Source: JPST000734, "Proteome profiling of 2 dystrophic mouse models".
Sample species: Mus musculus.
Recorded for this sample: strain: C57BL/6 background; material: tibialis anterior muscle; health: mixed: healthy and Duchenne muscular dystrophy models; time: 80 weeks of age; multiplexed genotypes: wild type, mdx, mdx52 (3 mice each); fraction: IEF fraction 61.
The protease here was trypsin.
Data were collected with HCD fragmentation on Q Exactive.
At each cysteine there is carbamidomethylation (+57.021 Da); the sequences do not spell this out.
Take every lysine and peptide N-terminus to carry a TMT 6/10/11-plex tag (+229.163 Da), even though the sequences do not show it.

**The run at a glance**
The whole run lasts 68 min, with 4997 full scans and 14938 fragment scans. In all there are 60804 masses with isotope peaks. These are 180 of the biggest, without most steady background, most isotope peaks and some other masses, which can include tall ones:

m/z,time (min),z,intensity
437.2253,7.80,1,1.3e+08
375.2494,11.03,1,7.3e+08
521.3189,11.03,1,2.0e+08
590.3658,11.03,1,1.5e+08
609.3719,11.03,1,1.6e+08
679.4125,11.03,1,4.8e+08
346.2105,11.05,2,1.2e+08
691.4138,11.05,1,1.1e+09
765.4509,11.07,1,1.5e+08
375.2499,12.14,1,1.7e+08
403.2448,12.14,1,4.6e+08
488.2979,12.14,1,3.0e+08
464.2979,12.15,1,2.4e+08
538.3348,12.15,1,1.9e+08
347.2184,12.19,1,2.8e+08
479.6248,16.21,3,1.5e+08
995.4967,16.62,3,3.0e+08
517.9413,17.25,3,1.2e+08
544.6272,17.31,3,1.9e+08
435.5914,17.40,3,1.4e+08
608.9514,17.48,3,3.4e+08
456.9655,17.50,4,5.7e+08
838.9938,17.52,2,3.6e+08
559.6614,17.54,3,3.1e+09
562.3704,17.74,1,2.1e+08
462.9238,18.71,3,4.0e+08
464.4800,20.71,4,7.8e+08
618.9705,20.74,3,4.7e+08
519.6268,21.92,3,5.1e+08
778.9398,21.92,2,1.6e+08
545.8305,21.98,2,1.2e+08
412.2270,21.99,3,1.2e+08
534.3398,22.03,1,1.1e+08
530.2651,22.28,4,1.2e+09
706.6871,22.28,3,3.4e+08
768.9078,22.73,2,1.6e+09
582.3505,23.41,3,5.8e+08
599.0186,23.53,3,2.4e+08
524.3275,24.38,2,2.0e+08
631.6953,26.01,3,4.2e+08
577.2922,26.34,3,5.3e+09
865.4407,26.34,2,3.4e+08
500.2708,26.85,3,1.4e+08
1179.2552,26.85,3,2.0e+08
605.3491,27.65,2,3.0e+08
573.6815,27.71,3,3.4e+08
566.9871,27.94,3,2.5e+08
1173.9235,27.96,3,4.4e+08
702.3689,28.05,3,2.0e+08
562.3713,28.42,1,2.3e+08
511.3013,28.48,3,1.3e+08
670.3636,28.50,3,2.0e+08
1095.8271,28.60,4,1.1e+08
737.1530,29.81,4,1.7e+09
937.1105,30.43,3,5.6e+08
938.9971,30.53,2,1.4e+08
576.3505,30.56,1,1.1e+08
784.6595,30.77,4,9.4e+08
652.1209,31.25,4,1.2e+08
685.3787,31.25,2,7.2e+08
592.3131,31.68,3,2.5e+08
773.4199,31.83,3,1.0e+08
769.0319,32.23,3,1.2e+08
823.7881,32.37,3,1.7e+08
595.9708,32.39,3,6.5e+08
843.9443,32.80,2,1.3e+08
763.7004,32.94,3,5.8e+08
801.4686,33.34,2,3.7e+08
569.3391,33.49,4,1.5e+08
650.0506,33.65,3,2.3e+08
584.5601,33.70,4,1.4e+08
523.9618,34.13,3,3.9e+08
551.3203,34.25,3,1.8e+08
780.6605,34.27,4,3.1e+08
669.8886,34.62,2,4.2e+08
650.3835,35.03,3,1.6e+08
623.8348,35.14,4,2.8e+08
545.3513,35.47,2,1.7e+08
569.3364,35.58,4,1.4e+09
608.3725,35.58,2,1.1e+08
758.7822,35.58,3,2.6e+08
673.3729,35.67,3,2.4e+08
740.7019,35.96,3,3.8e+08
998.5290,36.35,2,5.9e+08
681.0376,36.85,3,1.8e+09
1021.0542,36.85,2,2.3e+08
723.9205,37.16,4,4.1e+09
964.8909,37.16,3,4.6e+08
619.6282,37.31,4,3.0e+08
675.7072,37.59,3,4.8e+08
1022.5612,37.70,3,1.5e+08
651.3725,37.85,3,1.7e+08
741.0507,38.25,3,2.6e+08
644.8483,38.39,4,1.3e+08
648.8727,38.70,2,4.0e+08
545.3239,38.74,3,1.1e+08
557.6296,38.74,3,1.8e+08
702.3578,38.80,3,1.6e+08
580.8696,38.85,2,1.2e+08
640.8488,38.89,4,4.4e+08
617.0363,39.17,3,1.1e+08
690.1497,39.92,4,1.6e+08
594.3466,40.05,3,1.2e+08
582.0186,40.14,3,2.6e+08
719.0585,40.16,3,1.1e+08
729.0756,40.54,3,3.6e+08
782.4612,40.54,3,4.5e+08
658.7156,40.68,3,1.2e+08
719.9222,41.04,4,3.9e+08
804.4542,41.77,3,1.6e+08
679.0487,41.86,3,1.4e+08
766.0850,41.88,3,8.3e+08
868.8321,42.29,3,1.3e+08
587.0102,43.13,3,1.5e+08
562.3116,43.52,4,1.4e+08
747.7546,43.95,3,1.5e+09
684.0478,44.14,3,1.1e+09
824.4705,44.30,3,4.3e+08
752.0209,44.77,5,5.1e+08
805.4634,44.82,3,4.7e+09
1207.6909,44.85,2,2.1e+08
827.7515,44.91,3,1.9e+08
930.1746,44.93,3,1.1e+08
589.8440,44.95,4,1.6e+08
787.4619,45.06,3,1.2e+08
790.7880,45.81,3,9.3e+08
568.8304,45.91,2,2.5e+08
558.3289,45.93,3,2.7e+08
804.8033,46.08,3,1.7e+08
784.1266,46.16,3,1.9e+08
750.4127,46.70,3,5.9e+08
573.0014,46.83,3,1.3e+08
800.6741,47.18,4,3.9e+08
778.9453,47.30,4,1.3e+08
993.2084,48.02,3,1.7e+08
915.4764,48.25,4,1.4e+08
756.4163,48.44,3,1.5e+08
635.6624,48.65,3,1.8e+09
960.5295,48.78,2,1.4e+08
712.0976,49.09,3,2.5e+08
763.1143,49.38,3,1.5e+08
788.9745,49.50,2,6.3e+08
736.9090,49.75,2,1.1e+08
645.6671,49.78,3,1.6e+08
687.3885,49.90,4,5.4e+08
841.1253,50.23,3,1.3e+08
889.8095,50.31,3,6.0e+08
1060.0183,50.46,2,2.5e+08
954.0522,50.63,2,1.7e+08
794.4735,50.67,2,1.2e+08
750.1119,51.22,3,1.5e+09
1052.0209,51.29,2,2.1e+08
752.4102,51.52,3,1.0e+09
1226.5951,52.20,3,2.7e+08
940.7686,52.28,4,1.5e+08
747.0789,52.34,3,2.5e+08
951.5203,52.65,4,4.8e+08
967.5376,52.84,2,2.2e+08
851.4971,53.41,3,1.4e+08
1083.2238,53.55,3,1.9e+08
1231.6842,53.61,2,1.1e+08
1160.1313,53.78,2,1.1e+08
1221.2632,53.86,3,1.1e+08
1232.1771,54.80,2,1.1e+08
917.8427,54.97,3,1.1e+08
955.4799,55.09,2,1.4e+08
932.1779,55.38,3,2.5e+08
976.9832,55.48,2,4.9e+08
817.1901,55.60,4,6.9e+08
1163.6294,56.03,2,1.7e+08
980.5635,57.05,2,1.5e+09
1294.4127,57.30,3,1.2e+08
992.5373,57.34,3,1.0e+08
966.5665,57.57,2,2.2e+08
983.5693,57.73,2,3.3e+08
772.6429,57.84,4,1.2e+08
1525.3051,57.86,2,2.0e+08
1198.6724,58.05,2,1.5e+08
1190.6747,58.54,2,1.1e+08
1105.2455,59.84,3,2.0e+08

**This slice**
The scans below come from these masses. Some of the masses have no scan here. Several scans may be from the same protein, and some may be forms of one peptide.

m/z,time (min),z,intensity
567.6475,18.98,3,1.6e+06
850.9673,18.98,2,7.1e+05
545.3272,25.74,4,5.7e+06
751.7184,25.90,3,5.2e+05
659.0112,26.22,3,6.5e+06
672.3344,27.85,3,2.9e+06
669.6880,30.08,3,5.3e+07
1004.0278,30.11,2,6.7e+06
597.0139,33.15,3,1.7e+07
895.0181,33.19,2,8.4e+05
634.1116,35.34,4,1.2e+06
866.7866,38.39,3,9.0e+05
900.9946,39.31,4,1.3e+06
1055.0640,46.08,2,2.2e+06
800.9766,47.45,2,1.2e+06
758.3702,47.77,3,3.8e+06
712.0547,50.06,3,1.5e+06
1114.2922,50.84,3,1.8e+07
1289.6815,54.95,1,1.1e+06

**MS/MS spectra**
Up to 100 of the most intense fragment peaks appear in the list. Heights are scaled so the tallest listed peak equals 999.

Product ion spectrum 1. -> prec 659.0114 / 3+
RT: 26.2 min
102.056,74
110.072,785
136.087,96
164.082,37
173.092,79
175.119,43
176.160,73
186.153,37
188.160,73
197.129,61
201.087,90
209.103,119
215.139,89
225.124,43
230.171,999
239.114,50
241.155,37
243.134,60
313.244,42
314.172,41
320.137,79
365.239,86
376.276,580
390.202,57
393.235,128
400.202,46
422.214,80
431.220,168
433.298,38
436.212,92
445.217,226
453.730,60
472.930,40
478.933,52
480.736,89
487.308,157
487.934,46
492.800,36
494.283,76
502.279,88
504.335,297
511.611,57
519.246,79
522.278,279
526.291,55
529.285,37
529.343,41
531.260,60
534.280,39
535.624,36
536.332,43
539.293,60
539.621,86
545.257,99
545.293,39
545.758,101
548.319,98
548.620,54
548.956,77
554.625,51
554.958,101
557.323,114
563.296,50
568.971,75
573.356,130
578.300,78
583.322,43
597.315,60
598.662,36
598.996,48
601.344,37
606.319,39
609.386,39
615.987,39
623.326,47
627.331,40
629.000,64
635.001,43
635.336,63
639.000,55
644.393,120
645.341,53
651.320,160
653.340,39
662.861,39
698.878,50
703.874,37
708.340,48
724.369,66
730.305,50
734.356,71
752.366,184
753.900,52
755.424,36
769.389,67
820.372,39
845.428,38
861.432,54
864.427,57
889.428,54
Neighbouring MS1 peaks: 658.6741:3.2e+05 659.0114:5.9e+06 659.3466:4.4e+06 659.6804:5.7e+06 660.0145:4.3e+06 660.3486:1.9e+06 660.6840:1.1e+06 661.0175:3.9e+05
What each peak is: 376.276 (y1) | 504.335 (y2) | 573.356 (y3) | 644.393 (y4) | 662.861 (y10++) | 393.235 (b1) | 522.278 (b2) | 651.320 (b3) | 752.366 (b4) | 889.428 (b5) | 445.217 (b5++) | 480.736 (b6++) | 545.257 (b7++) | 487.308 (y2-NH3) | 755.424 (y5-H2O) | 734.356 (b4-H2O) | 436.212 (b5-H2O++) | 365.239 (a1) | 494.283 (a2) | 623.326 (a3) | 724.369 (a4) | 861.432 (a5) | 653.340 (precursor-NH3+++) | 173.092 (int AE-CO) | 201.087 (int AE) | 209.103 (int HA) | 215.139 (int EL-CO) | 225.124 (int EL-H2O) | 239.114 (int TH) | 243.134 (int EL) | 314.172 (int AEL) | 102.056 (immonium E) | 110.072 (immonium H) | 230.171 (whole tag) | 545.758 (b7++ 13C)
What it could be: {"YEETHAELEAS[-18.0106]QK": "probable"}

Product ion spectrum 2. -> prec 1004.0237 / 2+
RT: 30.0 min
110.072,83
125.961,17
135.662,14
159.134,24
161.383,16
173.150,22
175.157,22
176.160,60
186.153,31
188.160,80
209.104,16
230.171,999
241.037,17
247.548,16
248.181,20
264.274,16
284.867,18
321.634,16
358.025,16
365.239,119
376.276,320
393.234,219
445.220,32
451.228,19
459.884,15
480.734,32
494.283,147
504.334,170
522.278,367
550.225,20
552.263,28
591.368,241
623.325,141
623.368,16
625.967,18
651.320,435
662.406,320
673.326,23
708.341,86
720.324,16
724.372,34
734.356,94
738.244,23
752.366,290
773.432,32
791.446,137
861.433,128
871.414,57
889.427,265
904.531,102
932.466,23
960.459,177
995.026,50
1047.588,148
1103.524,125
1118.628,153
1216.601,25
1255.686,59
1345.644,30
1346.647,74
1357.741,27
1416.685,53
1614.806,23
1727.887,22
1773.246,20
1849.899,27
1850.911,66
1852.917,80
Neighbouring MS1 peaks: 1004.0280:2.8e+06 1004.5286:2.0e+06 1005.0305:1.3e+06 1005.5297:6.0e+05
Compared with scan 1, this peptide measures about 32.02 Da heavier. Shared peaks include scan 1's b1, b2, b3, b4, b5, b6++, y1 and y2.
What each peak is: 376.276 (y1) | 504.334 (y2) | 591.368 (y3) | 662.406 (y4) | 791.446 (y5) | 904.531 (y6) | 1047.588 (y7) | 1118.628 (y8) | 1255.686 (y9) | 1614.806 (y12) | 393.234 (b1) | 522.278 (b2) | 651.320 (b3) | 752.366 (b4) | 889.427 (b5) | 960.459 (b6) | 480.734 (b6++) | 1103.524 (b7) | 552.263 (b7++) | 1216.601 (b8) | 1345.644 (b9) | 673.326 (b9++) | 1416.685 (b10) | 773.432 (y5-H2O) | 734.356 (b4-H2O) | 871.414 (b5-H2O) | 365.239 (a1) | 494.283 (a2) | 623.325 (a3) | 724.372 (a4) | 861.433 (a5) | 932.466 (a6) | 995.026 (precursor-H2O++) | 209.104 (int HA) | 110.072 (immonium H) | 230.171 (whole tag)
What it could be: {"YEETHAE[+14.0157]LEASQK": "probable"}

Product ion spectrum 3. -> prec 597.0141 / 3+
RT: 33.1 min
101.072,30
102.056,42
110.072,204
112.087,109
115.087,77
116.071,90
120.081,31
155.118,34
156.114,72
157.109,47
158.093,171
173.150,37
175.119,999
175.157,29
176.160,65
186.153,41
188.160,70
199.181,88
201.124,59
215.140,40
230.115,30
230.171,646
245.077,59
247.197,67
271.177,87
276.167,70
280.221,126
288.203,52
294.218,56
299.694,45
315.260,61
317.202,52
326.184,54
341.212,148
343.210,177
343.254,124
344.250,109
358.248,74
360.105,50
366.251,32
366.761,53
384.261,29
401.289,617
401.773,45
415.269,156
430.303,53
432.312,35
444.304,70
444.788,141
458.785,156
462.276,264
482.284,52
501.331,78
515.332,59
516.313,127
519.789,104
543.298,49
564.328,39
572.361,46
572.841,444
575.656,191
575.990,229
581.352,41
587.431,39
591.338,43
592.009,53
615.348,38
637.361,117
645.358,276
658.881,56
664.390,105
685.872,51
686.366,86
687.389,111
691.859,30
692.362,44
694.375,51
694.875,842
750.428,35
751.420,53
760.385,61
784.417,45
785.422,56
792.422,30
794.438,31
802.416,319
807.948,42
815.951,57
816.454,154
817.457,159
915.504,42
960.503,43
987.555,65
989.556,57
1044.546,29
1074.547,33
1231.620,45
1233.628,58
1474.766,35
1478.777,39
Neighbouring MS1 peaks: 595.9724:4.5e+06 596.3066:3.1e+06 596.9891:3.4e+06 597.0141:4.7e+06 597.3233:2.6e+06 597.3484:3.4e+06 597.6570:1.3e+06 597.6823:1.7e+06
What each peak is: 175.119 (y1) | 288.203 (y2) | 401.289 (y3) | 516.313 (y4) | 645.358 (y5) | 760.385 (y6) | 960.503 (y8) | 1074.547 (y9) | 587.431 (b1) | 294.218 (b1++) | 358.248 (b2++) | 415.269 (b3++) | 458.785 (b4++) | 515.332 (b5++) | 572.841 (b6++) | 637.361 (b7++) | 694.875 (b8++) | 751.420 (b9++) | 157.109 (y1-H2O) | 158.093 (y1-NH3) | 271.177 (y2-NH3) | 384.261 (y3-NH3) | 564.328 (b6-NH3++) | 685.872 (b8-H2O++) | 686.366 (b8-NH3++) | 591.338 (precursor-NH3+++) | 201.124 (int SL) | 245.077 (int DE) | 360.105 (int DED) | 101.072 (immonium Q) | 102.056 (immonium E) | 112.087 (immonium R-NH3) | 230.171 (whole tag)
What it could be: {"KQNSLDEDLIR": "confident"}

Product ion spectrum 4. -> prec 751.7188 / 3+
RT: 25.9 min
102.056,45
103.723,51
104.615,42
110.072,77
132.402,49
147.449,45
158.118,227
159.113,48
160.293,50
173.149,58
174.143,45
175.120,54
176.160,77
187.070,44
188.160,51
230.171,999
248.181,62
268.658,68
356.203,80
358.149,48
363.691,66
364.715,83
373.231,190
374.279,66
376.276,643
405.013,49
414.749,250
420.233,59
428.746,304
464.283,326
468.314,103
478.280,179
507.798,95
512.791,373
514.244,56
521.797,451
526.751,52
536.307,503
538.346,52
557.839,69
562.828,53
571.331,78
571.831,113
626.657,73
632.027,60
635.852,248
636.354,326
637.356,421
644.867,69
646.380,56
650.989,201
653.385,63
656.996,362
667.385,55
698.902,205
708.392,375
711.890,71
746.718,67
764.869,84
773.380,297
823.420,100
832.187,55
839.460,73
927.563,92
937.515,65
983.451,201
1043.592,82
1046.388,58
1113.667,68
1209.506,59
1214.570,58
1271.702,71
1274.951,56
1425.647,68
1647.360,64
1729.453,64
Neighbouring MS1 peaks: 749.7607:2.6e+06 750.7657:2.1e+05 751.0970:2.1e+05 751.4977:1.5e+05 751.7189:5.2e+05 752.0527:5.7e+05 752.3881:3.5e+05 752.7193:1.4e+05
What each peak is: 376.276 (y1) | 536.307 (y2) | 268.658 (y2++) | 637.356 (y3) | 708.392 (y4) | 823.420 (y5) | 983.451 (y6) | 364.715 (b4++) | 428.746 (b5++) | 478.280 (b6++) | 521.797 (b7++) | 571.331 (b8++) | 635.852 (b9++) | 773.380 (b11++) | 468.314 (b2-NH3) | 356.203 (b4-NH3++) | 839.460 (b5-NH3) | 420.233 (b5-NH3++) | 512.791 (b7-H2O++) | 764.869 (b11-NH3++) | 187.070 (int DA) | 102.056 (immonium E) | 230.171 (whole tag) | 636.354 (b9++ 13C)
What it could be: {"VRENQVSVECDATCK": "confident"}

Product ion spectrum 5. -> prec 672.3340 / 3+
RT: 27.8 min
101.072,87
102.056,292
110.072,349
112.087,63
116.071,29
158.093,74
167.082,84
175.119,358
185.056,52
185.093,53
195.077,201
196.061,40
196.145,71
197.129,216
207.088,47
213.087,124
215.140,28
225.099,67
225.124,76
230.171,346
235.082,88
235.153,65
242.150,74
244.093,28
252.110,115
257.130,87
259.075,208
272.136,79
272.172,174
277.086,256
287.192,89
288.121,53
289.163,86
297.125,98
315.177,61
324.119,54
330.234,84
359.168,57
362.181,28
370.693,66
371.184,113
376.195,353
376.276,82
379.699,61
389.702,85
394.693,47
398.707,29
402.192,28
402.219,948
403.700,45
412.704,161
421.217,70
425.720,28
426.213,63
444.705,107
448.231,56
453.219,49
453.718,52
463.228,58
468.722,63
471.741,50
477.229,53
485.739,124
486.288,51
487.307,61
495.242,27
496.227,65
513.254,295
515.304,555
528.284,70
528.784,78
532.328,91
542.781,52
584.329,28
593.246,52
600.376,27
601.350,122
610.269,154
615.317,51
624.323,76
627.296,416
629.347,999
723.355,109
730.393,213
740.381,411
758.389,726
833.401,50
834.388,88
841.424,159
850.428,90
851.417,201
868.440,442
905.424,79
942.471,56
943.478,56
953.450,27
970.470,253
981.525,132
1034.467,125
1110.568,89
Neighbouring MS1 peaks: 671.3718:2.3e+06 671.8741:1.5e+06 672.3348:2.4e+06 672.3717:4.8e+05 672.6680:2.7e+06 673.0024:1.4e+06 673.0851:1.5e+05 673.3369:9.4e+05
What each peak is: 175.119 (y1) | 289.163 (y2) | 376.195 (y3) | 513.254 (y4) | 257.130 (y4++) | 627.296 (y5) | 740.381 (y6) | 370.693 (y6++) | 868.440 (y7) | 981.525 (y8) | 1110.568 (y9) | 287.192 (b1) | 402.219 (b2) | 515.304 (b3) | 629.347 (b4) | 758.389 (b5) | 905.424 (b6) | 1034.467 (b7) | 158.093 (y1-NH3) | 272.136 (y2-NH3) | 359.168 (y3-NH3) | 495.242 (y4-H2O) | 496.227 (y4-NH3) | 610.269 (y5-NH3) | 723.355 (y6-NH3) | 362.181 (y6-NH3++) | 850.428 (y7-H2O) | 851.417 (y7-NH3) | 425.720 (y7-H2O++) | 426.213 (y7-NH3++) | 841.424 (b6-CH4SO) | 970.470 (b7-CH4SO) | 487.307 (a3) | 601.350 (a4) | 730.393 (a5) | 207.088 (int HS-H2O) | 225.099 (int HS) | 242.150 (int IQ) | 244.093 (int NE) | 252.110 (int NH) | 259.075 (int EM[+15.9949]-H2O) | 277.086 (int EM[+15.9949]) | 101.072 (immonium Q) | 102.056 (immonium E) | 110.072 (immonium H) | 112.087 (immonium R-NH3) | 230.171 (whole tag)
What it could be: {"GDLNEM[+15.9949]EIQLNHSNR": "confident"}

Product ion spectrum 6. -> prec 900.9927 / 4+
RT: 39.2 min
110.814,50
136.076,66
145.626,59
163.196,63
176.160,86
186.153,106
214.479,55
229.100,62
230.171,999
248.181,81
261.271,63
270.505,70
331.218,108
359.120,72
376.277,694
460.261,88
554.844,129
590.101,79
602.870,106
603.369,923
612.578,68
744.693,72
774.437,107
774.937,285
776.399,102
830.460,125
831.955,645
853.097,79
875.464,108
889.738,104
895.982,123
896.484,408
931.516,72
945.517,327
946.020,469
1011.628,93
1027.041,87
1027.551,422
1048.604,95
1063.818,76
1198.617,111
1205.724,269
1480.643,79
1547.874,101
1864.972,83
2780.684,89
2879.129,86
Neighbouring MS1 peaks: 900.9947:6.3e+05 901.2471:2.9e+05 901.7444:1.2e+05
What each peak is: 376.277 (y1) | 1011.628 (y4) | 554.844 (y5++) | 1205.724 (y6) | 603.369 (y6++) | 774.937 (y9++) | 1027.551 (y13++) | 331.218 (b1) | 460.261 (b2) | 776.399 (b6) | 875.464 (b7) | 1547.874 (b11) | 774.437 (b11++) | 831.955 (b12++) | 895.982 (b13++) | 945.517 (b14++) | 1027.041 (b15++) | 1198.617 (b18++) | 896.484 (precursor-H2O++++) | 229.100 (int PM) | 359.120 (int DDQ) | 830.460 (int PPKYD) | 136.076 (immonium Y) | 230.171 (whole tag) | 946.020 (b14++ 13C)
What it could be: {"TEGGTTVTVKDDQVYPMN[+0.9840]PPKYDK": "likely", "TEGGTTVTVKDDQVYPMNPPKYDK with an M+1 precursor": "unlikely"}

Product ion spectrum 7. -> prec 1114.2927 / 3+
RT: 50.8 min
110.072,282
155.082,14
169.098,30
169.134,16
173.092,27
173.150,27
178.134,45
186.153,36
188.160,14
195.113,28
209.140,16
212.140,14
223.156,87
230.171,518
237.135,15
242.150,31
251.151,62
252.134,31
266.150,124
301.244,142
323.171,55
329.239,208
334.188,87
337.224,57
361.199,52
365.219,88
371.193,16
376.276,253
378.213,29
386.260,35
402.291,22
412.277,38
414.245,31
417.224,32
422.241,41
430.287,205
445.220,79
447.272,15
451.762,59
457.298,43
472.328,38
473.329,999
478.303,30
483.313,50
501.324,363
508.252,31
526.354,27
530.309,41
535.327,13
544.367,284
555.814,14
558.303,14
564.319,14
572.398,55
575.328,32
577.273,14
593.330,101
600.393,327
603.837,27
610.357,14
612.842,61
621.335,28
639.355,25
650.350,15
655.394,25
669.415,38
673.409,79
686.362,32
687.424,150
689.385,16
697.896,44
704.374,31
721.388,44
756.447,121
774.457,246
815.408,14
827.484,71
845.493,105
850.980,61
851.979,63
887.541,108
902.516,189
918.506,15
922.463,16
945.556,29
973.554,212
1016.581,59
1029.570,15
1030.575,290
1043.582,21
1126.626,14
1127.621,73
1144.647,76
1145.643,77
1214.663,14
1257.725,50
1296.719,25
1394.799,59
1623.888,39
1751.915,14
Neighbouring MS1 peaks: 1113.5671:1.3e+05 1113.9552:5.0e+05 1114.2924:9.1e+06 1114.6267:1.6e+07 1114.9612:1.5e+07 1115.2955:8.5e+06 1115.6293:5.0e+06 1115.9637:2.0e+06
What each peak is: 376.276 (y1) | 473.329 (y2) | 544.367 (y3) | 673.409 (y4) | 887.541 (y6) | 1016.581 (y7) | 1144.647 (y8) | 1257.725 (y9) | 697.896 (y10++) | 329.239 (b1) | 430.287 (b2) | 501.324 (b3) | 600.393 (b4) | 687.424 (b5) | 774.457 (b6) | 845.493 (b7) | 902.516 (b8) | 973.554 (b9) | 1030.575 (b10) | 1127.621 (b11) | 526.354 (y3-H2O) | 655.394 (y4-H2O) | 1126.626 (y8-H2O) | 689.385 (y10-NH3++) | 850.980 (y13-H2O++) | 412.277 (b2-H2O) | 483.313 (b3-H2O) | 669.415 (b5-H2O) | 756.447 (b6-H2O) | 827.484 (b7-H2O) | 301.244 (a1) | 402.291 (a2) | 572.398 (a4) | 945.556 (a9) | 155.082 (int GP) | 169.098 (int PA) | 173.092 (int TA) | 195.113 (int PP) | 209.140 (int VH-CO) | 223.156 (int HI-CO) | 237.135 (int VH) | 242.150 (int IQ) | 251.151 (int HI) | 252.134 (int GPP) | 266.150 (int PPA) | 323.171 (int AGPP) | 334.188 (int PVH) | 365.219 (int PPAV) | 371.193 (int IQE) | 447.272 (int PVHI) | 478.303 (int PPAVL) | 508.252 (int HIQE) | 575.328 (int PVHIQ) | 593.330 (int PPAVLD) | 704.374 (int PVHIQE) | 110.072 (immonium H) | 230.171 (whole tag) | 1145.643 (y8 13C)
What it could be: {"VTAVSSAGAGPPAVLDQPVHIQEITEAPK": "confident"}

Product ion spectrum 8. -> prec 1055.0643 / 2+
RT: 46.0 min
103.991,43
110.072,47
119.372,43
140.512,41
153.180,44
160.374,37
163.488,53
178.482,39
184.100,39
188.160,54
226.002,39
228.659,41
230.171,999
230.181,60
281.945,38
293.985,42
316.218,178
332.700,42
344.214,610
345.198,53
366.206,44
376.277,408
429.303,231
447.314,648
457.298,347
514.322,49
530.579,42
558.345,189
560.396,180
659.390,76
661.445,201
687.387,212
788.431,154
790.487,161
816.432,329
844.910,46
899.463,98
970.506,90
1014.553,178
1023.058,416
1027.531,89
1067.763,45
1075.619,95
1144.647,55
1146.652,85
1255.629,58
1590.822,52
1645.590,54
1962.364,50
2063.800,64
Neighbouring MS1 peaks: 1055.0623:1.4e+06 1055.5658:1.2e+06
What each peak is: 376.277 (y1) | 447.314 (y2) | 560.396 (y3) | 661.445 (y4) | 790.487 (y5) | 1075.619 (y8) | 1146.652 (y9) | 344.214 (b1) | 457.298 (b2) | 558.345 (b3) | 687.387 (b4) | 816.432 (b5) | 899.463 (b6-CH4SO) | 970.506 (b7-CH4SO) | 1027.531 (b8-CH4SO) | 1255.629 (b10-CH4SO) | 316.218 (a1) | 429.303 (a2) | 659.390 (a4) | 788.431 (a5) | 1023.058 (precursor-CH4SO++) | 230.171 (whole tag)
What it could be: {"NLTEEM[+15.9949]AGLDETIAK": "confident"}

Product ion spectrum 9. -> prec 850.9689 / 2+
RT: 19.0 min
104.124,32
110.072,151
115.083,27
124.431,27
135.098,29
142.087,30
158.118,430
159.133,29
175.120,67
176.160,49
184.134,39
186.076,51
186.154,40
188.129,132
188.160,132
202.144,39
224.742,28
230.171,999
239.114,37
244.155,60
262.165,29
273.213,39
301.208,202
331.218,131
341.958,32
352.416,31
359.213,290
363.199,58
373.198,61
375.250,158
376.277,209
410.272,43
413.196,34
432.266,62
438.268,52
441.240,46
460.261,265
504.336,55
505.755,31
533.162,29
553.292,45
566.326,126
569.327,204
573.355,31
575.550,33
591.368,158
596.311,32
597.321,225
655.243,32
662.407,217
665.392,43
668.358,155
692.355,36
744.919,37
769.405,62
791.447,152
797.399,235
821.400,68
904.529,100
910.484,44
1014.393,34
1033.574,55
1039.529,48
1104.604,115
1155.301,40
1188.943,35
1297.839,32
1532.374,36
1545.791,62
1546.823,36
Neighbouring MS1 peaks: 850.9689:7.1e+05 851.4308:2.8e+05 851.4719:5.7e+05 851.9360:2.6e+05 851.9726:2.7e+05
Compared with scan 2, this peptide measures about 306.11 Da lighter. Recurring here: that scan's y1, y2, y3, y4, y5 and y6. Moved by the same mass: scan 2's b7 to 797.399 (b5 here), b8 to 910.484 (b6 here), b9 to 1039.529 (b7 here).
What each peak is: 376.277 (y1) | 504.336 (y2) | 591.368 (y3) | 662.407 (y4) | 791.447 (y5) | 904.529 (y6) | 1033.574 (y7) | 1104.604 (y8) | 359.213 (b1) | 460.261 (b2) | 597.321 (b3) | 668.358 (b4) | 797.399 (b5) | 910.484 (b6) | 1039.529 (b7) | 573.355 (y3-H2O) | 331.218 (a1) | 432.266 (a2) | 569.327 (a3) | 769.405 (a5) | 239.114 (int TH) | 110.072 (immonium H) | 230.171 (whole tag)
What it could be: {"ETHAELEASQK": "confident"}

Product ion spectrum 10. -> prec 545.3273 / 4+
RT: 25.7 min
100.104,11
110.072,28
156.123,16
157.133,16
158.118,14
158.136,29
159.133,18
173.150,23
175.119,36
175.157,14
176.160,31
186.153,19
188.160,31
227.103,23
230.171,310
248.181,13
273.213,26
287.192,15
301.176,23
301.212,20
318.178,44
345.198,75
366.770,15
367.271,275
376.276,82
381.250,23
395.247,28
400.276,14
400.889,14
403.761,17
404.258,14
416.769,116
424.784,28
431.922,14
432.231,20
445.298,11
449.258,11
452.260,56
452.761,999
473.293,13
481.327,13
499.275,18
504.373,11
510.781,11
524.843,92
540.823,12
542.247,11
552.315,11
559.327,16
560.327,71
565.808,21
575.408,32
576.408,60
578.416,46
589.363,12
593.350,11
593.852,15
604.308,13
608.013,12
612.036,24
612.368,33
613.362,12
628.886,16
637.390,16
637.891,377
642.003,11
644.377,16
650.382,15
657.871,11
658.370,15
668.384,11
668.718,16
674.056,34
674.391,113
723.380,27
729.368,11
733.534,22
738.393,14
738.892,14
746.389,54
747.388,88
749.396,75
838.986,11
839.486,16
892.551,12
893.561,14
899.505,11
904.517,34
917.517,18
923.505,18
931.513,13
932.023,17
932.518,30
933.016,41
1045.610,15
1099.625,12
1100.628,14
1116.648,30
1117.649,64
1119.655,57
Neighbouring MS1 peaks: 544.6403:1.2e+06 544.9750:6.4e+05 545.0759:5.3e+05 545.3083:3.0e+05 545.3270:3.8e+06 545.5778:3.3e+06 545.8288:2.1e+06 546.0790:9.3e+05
What each peak is: 376.276 (y1) | 733.534 (y2) | 367.271 (y2++) | 424.784 (y3++) | 481.327 (y4++) | 524.843 (y5++) | 589.363 (y6++) | 637.891 (y7++) | 612.036 (y10+++) | 345.198 (b1) | 432.231 (b2) | 395.247 (b3++) | 904.517 (b4) | 452.761 (b4++) | 565.808 (b6++) | 723.380 (b9++) | 628.886 (y7-H2O++) | 540.823 (precursor-H2O++++) | 227.103 (int PE) | 445.298 (int SK) | 473.293 (int KD) | 542.247 (int PESLD) | 560.327 (int SKD) | 899.505 (int PESLDK) | 230.171 (whole tag) | 612.368 (y10+++ 13C)
What it could be: {"DSKDPESLDKK": "confident"}

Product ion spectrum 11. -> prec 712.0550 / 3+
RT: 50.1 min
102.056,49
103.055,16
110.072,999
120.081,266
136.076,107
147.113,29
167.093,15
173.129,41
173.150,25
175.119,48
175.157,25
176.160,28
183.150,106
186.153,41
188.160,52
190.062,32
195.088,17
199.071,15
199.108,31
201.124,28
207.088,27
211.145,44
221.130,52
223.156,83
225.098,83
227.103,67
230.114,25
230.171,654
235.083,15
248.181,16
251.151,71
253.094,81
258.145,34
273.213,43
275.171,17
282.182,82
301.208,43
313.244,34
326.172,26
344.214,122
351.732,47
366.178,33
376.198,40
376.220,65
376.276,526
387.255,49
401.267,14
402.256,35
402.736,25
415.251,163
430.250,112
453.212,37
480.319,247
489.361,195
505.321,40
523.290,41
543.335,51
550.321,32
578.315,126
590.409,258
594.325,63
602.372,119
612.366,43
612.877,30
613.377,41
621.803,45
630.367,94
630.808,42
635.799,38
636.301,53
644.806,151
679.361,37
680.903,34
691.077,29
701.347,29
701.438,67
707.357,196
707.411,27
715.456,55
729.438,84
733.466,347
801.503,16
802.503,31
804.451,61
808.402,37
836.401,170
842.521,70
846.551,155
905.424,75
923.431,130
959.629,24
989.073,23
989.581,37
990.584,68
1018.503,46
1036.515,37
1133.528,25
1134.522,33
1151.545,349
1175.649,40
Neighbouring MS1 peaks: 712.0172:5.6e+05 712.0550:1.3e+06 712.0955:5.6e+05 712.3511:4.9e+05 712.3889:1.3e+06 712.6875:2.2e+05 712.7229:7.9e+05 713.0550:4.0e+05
What each peak is: 376.276 (y1) | 489.361 (y2) | 590.409 (y3) | 733.466 (y4) | 846.551 (y5) | 344.214 (b1) | 415.251 (b2) | 578.315 (b3) | 707.357 (b4) | 836.401 (b5) | 923.431 (b6) | 1036.515 (b7) | 1151.545 (b8) | 644.806 (b9++) | 701.347 (b10++) | 715.456 (y4-H2O) | 905.424 (b6-H2O) | 1018.503 (b7-H2O) | 1133.528 (b8-H2O) | 1134.522 (b8-NH3) | 635.799 (b9-H2O++) | 387.255 (a2) | 550.321 (a3) | 679.361 (a4) | 808.402 (a5) | 173.129 (int SL-CO) | 201.124 (int SL) | 223.156 (int HL-CO) | 225.098 (int DH-CO) | 251.151 (int HL) | 253.094 (int DH) | 366.178 (int LDH) | 453.212 (int SLDH) | 102.056 (immonium E) | 110.072 (immonium H) | 136.076 (immonium Y) | 230.171 (whole tag) | 636.301 (b9-H2O++ 13C)
What it could be: {"NAYEESLDHLE[+14.0157]TLK": "probable"}

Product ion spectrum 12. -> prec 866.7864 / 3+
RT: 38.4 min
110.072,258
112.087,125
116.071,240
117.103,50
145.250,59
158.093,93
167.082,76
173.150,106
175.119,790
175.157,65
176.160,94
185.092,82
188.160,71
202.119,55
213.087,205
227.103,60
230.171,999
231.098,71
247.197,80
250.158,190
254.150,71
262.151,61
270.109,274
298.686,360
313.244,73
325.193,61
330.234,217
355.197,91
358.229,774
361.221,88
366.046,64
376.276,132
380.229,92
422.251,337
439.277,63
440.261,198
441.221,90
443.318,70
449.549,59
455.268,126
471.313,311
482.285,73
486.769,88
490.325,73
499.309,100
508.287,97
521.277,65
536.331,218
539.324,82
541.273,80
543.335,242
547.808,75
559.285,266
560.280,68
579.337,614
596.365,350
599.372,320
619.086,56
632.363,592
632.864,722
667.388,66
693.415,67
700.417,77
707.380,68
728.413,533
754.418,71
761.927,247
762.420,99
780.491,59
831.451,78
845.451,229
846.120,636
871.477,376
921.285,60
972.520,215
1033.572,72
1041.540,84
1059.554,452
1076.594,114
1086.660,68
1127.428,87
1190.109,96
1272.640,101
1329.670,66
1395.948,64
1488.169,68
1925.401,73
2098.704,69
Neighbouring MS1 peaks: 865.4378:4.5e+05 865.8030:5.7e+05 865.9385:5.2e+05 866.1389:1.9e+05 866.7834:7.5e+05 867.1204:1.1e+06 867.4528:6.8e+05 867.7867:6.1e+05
What each peak is: 175.119 (y1) | 499.309 (y4) | 250.158 (y4++) | 596.365 (y5) | 298.686 (y5++) | 780.491 (y7) | 455.268 (y8++) | 358.229 (b1) | 471.313 (b2) | 599.372 (b3) | 728.413 (b4) | 871.477 (b5) | 972.520 (b6) | 1059.554 (b7) | 158.093 (y1-NH3) | 482.285 (y4-NH3) | 579.337 (y5-NH3) | 1041.540 (b7-H2O) | 330.234 (a1) | 443.318 (a2) | 700.417 (a4) | 845.451 (precursor-CH4SO+++) | 270.109 (int PDG) | 422.251 (int PPAR) | 112.087 (immonium R-NH3) | 230.171 (whole tag)
What it could be: {"QLQEE[+14.0157]TSPDGIM[+15.9949]TEALPPARR": "likely", "QLQEE[+14.0157]TSP[+15.9949]DGIMTEALPPARR": "unlikely"}

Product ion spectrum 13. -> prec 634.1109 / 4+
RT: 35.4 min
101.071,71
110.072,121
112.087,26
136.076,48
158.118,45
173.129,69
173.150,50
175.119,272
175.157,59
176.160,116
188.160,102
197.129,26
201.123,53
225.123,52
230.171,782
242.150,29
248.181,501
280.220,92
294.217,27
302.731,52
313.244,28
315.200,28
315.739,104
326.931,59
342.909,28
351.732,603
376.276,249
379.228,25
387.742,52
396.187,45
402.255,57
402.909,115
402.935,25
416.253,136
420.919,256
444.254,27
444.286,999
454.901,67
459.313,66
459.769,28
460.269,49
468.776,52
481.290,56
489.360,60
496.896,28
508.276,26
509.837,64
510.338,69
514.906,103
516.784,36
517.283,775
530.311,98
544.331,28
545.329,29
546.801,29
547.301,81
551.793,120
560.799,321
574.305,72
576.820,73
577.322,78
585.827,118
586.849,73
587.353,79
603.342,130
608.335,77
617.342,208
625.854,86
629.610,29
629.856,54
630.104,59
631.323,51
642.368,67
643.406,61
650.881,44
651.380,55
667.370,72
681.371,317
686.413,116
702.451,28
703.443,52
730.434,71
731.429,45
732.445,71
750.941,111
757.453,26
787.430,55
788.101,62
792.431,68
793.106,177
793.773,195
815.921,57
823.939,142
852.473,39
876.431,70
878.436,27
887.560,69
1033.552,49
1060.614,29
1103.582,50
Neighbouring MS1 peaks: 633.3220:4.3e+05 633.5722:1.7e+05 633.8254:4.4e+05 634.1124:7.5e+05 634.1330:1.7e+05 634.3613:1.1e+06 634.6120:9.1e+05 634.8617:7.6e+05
What each peak is: 175.119 (y1) | 703.443 (y4) | 387.742 (y5++) | 887.560 (y6) | 444.286 (y6++) | 530.311 (y8++) | 586.849 (y9++) | 650.881 (y10++) | 750.941 (y12++) | 294.217 (b1++) | 702.451 (b2) | 351.732 (b2++) | 416.253 (b3++) | 459.769 (b4++) | 1033.552 (b5) | 517.283 (b5++) | 560.799 (b6++) | 617.342 (b7++) | 681.371 (b8++) | 823.939 (b11++) | 315.200 (y3-NH3++) | 686.413 (y4-NH3) | 757.453 (y5-NH3) | 379.228 (y5-NH3++) | 642.368 (y10-NH3++) | 508.276 (b5-H2O++) | 551.793 (b6-H2O++) | 608.335 (b7-H2O++) | 629.610 (precursor-H2O++++) | 629.856 (precursor-NH3++++) | 173.129 (int SI-CO) | 201.123 (int SI) | 242.150 (int IQ) | 101.071 (immonium Q) | 112.087 (immonium R-NH3) | 230.171 (whole tag) | 587.353 (y9++ 13C) | 630.104 (precursor-NH3++++ 13C) | 651.380 (y10++ 13C)
What it could be: {"KDESN[+0.9840]SIQLGDLAGNKR": "confident"}

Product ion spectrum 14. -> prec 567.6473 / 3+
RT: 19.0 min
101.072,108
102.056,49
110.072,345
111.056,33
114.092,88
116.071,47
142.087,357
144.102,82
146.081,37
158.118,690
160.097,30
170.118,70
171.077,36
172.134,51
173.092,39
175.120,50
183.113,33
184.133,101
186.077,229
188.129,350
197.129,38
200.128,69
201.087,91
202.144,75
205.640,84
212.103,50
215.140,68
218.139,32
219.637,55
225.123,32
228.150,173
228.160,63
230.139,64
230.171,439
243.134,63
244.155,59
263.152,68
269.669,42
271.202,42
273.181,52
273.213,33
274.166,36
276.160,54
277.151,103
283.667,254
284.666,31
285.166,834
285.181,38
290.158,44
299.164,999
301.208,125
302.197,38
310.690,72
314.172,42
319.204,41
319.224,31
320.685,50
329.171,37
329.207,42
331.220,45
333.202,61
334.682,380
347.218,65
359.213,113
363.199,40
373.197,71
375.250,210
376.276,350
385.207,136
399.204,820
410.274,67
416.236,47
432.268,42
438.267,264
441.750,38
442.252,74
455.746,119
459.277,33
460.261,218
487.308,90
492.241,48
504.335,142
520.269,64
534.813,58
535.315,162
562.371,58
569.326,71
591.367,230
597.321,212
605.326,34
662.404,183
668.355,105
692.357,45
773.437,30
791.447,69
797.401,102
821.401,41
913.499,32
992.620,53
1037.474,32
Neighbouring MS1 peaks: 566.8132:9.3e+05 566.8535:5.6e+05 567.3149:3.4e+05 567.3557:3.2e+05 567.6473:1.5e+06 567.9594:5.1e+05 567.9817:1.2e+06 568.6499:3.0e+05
The same neutral mass as scan 9, in a different charge state and at about the same time. Shared peaks include scan 9's b3, b4, b5, y1, y2, y3, y4 and y5.
What each peak is: 376.276 (y1) | 504.335 (y2) | 591.367 (y3) | 662.404 (y4) | 791.447 (y5) | 359.213 (b1) | 460.261 (b2) | 597.321 (b3) | 299.164 (b3++) | 668.355 (b4) | 334.682 (b4++) | 797.401 (b5) | 399.204 (b5++) | 455.746 (b6++) | 520.269 (b7++) | 487.308 (y2-NH3) | 244.155 (y2-NH3++) | 773.437 (y5-H2O) | 442.252 (b2-H2O) | 290.158 (b3-H2O++) | 331.220 (a1) | 432.268 (a2) | 569.326 (a3) | 314.172 (int AEL) | 101.072 (immonium Q) | 102.056 (immonium E) | 110.072 (immonium H) | 230.171 (whole tag)
What it could be: {"ETHAELEASQK": "confident"}

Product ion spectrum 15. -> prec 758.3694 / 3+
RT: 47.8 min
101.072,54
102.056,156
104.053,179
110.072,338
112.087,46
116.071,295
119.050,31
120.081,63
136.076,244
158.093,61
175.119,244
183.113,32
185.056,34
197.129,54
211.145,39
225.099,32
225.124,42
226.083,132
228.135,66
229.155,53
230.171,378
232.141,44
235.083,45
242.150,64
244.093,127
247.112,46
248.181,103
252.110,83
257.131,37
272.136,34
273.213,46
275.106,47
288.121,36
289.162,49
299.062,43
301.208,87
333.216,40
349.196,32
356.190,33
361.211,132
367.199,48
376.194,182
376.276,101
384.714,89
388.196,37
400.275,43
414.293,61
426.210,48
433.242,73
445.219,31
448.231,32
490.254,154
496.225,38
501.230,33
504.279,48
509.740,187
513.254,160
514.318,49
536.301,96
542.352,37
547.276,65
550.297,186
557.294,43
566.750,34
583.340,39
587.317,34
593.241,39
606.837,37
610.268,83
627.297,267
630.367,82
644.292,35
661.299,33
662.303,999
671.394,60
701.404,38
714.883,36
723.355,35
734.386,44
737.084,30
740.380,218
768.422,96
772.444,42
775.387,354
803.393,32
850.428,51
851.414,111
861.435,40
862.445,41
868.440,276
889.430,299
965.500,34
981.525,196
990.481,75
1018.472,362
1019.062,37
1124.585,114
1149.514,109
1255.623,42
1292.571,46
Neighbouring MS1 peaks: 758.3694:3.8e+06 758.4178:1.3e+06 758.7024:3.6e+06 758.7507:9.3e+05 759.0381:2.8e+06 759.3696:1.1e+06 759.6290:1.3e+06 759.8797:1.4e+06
Compared with scan 5, the neutral mass is about 258.11 Da heavier. Recurring here: scan 5's y2, y3, y4, y4++, y5, y6, y7 and y8. Shifted by that mass: scan 5's b7 to 1292.571 (b9 here).
What each peak is: 175.119 (y1) | 289.162 (y2) | 376.194 (y3) | 513.254 (y4) | 257.131 (y4++) | 627.297 (y5) | 740.380 (y6) | 868.440 (y7) | 981.525 (y8) | 1124.585 (y9) | 1255.623 (y10) | 361.211 (b1) | 490.254 (b2) | 547.276 (b3) | 662.303 (b4) | 775.387 (b5) | 889.430 (b6) | 1018.472 (b7) | 1149.514 (b8) | 1292.571 (b9) | 158.093 (y1-NH3) | 272.136 (y2-NH3) | 496.225 (y4-NH3) | 610.268 (y5-NH3) | 723.355 (y6-NH3) | 850.428 (y7-H2O) | 851.414 (y7-NH3) | 426.210 (y7-NH3++) | 644.292 (b4-H2O) | 333.216 (a1) | 861.435 (a6) | 990.481 (a7) | 225.099 (int HS) | 226.083 (int NE-H2O) | 228.135 (int LN) | 242.150 (int IQ) | 244.093 (int NE) | 247.112 (int ME[+14.0157]-CO) | 252.110 (int NH) | 275.106 (int ME[+14.0157]) | 356.190 (int QLN) | 101.072 (immonium Q) | 102.056 (immonium E) | 104.053 (immonium M) | 110.072 (immonium H) | 112.087 (immonium R-NH3) | 230.171 (whole tag) | 862.445 (a6 13C)
What it could be: {"MEGDLNEME[+14.0157]IQLNHSNR": "probable"}

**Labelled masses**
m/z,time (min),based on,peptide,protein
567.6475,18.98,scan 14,ETHAELEASQK,Myh1 (or a close relative)
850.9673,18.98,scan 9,ETHAELEASQK,Myh1 (or a close relative)
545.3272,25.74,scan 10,DSKDPESLDKK,Map4
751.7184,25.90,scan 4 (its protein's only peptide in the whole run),VRENQVSVECDATCK,Nfxl1 (rests on one peptide)
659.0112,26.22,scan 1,YEETHAELEAS[-18.0106]QK,Myh1 (or a close relative)
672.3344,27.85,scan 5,GDLNEM[+15.9949]EIQLNHSNR,Myh1 (or a close relative)
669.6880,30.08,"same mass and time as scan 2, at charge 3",YEETHAE[+14.0157]LEASQK,Myh1 (or a close relative)
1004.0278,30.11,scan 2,YEETHAE[+14.0157]LEASQK,Myh1 (or a close relative)
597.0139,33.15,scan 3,KQNSLDEDLIR,Uba1
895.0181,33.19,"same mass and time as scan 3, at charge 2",KQNSLDEDLIR,Uba1
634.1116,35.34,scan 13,KDESN[+0.9840]SIQLGDLAGNKR,Map4
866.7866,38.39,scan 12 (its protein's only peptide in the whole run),QLQEE[+14.0157]TSPDGIM[+15.9949]TEALPPARR (site uncertain),Ndufb9 (rests on one peptide)
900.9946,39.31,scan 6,TEGGTTVTVKDDQVYPMN[+0.9840]PPKYDK (modification uncertain),Myh1
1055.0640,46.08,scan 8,NLTEEM[+15.9949]AGLDETIAK,Myh1 (or a close relative)
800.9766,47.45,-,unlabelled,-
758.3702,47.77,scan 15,MEGDLNEME[+14.0157]IQLNHSNR,Myh1 (or a close relative)
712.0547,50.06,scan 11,NAYEESLDHLE[+14.0157]TLK,Myh1
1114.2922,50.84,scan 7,VTAVSSAGAGPPAVLDQPVHIQEITEAPK,Mybph
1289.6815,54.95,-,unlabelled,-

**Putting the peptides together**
- Scans 1, 2, 5, 6, 8, 9, 11, 14 and 15: 7 peptides of Myosin-1 (Myh1, Q5SX40). These scans cover residues 64-87, 984-998, 1467-1479, 1493-1506 and 1625-1641 of its 1942 residues. 5 of the peptides could also come from a close relative.
- Scans 10 and 13: 2 peptides of Microtubule-associated protein (Map4, A0A0G2JFH2). These scans cover residues 620-636 and 960-970 of its 1441 residues.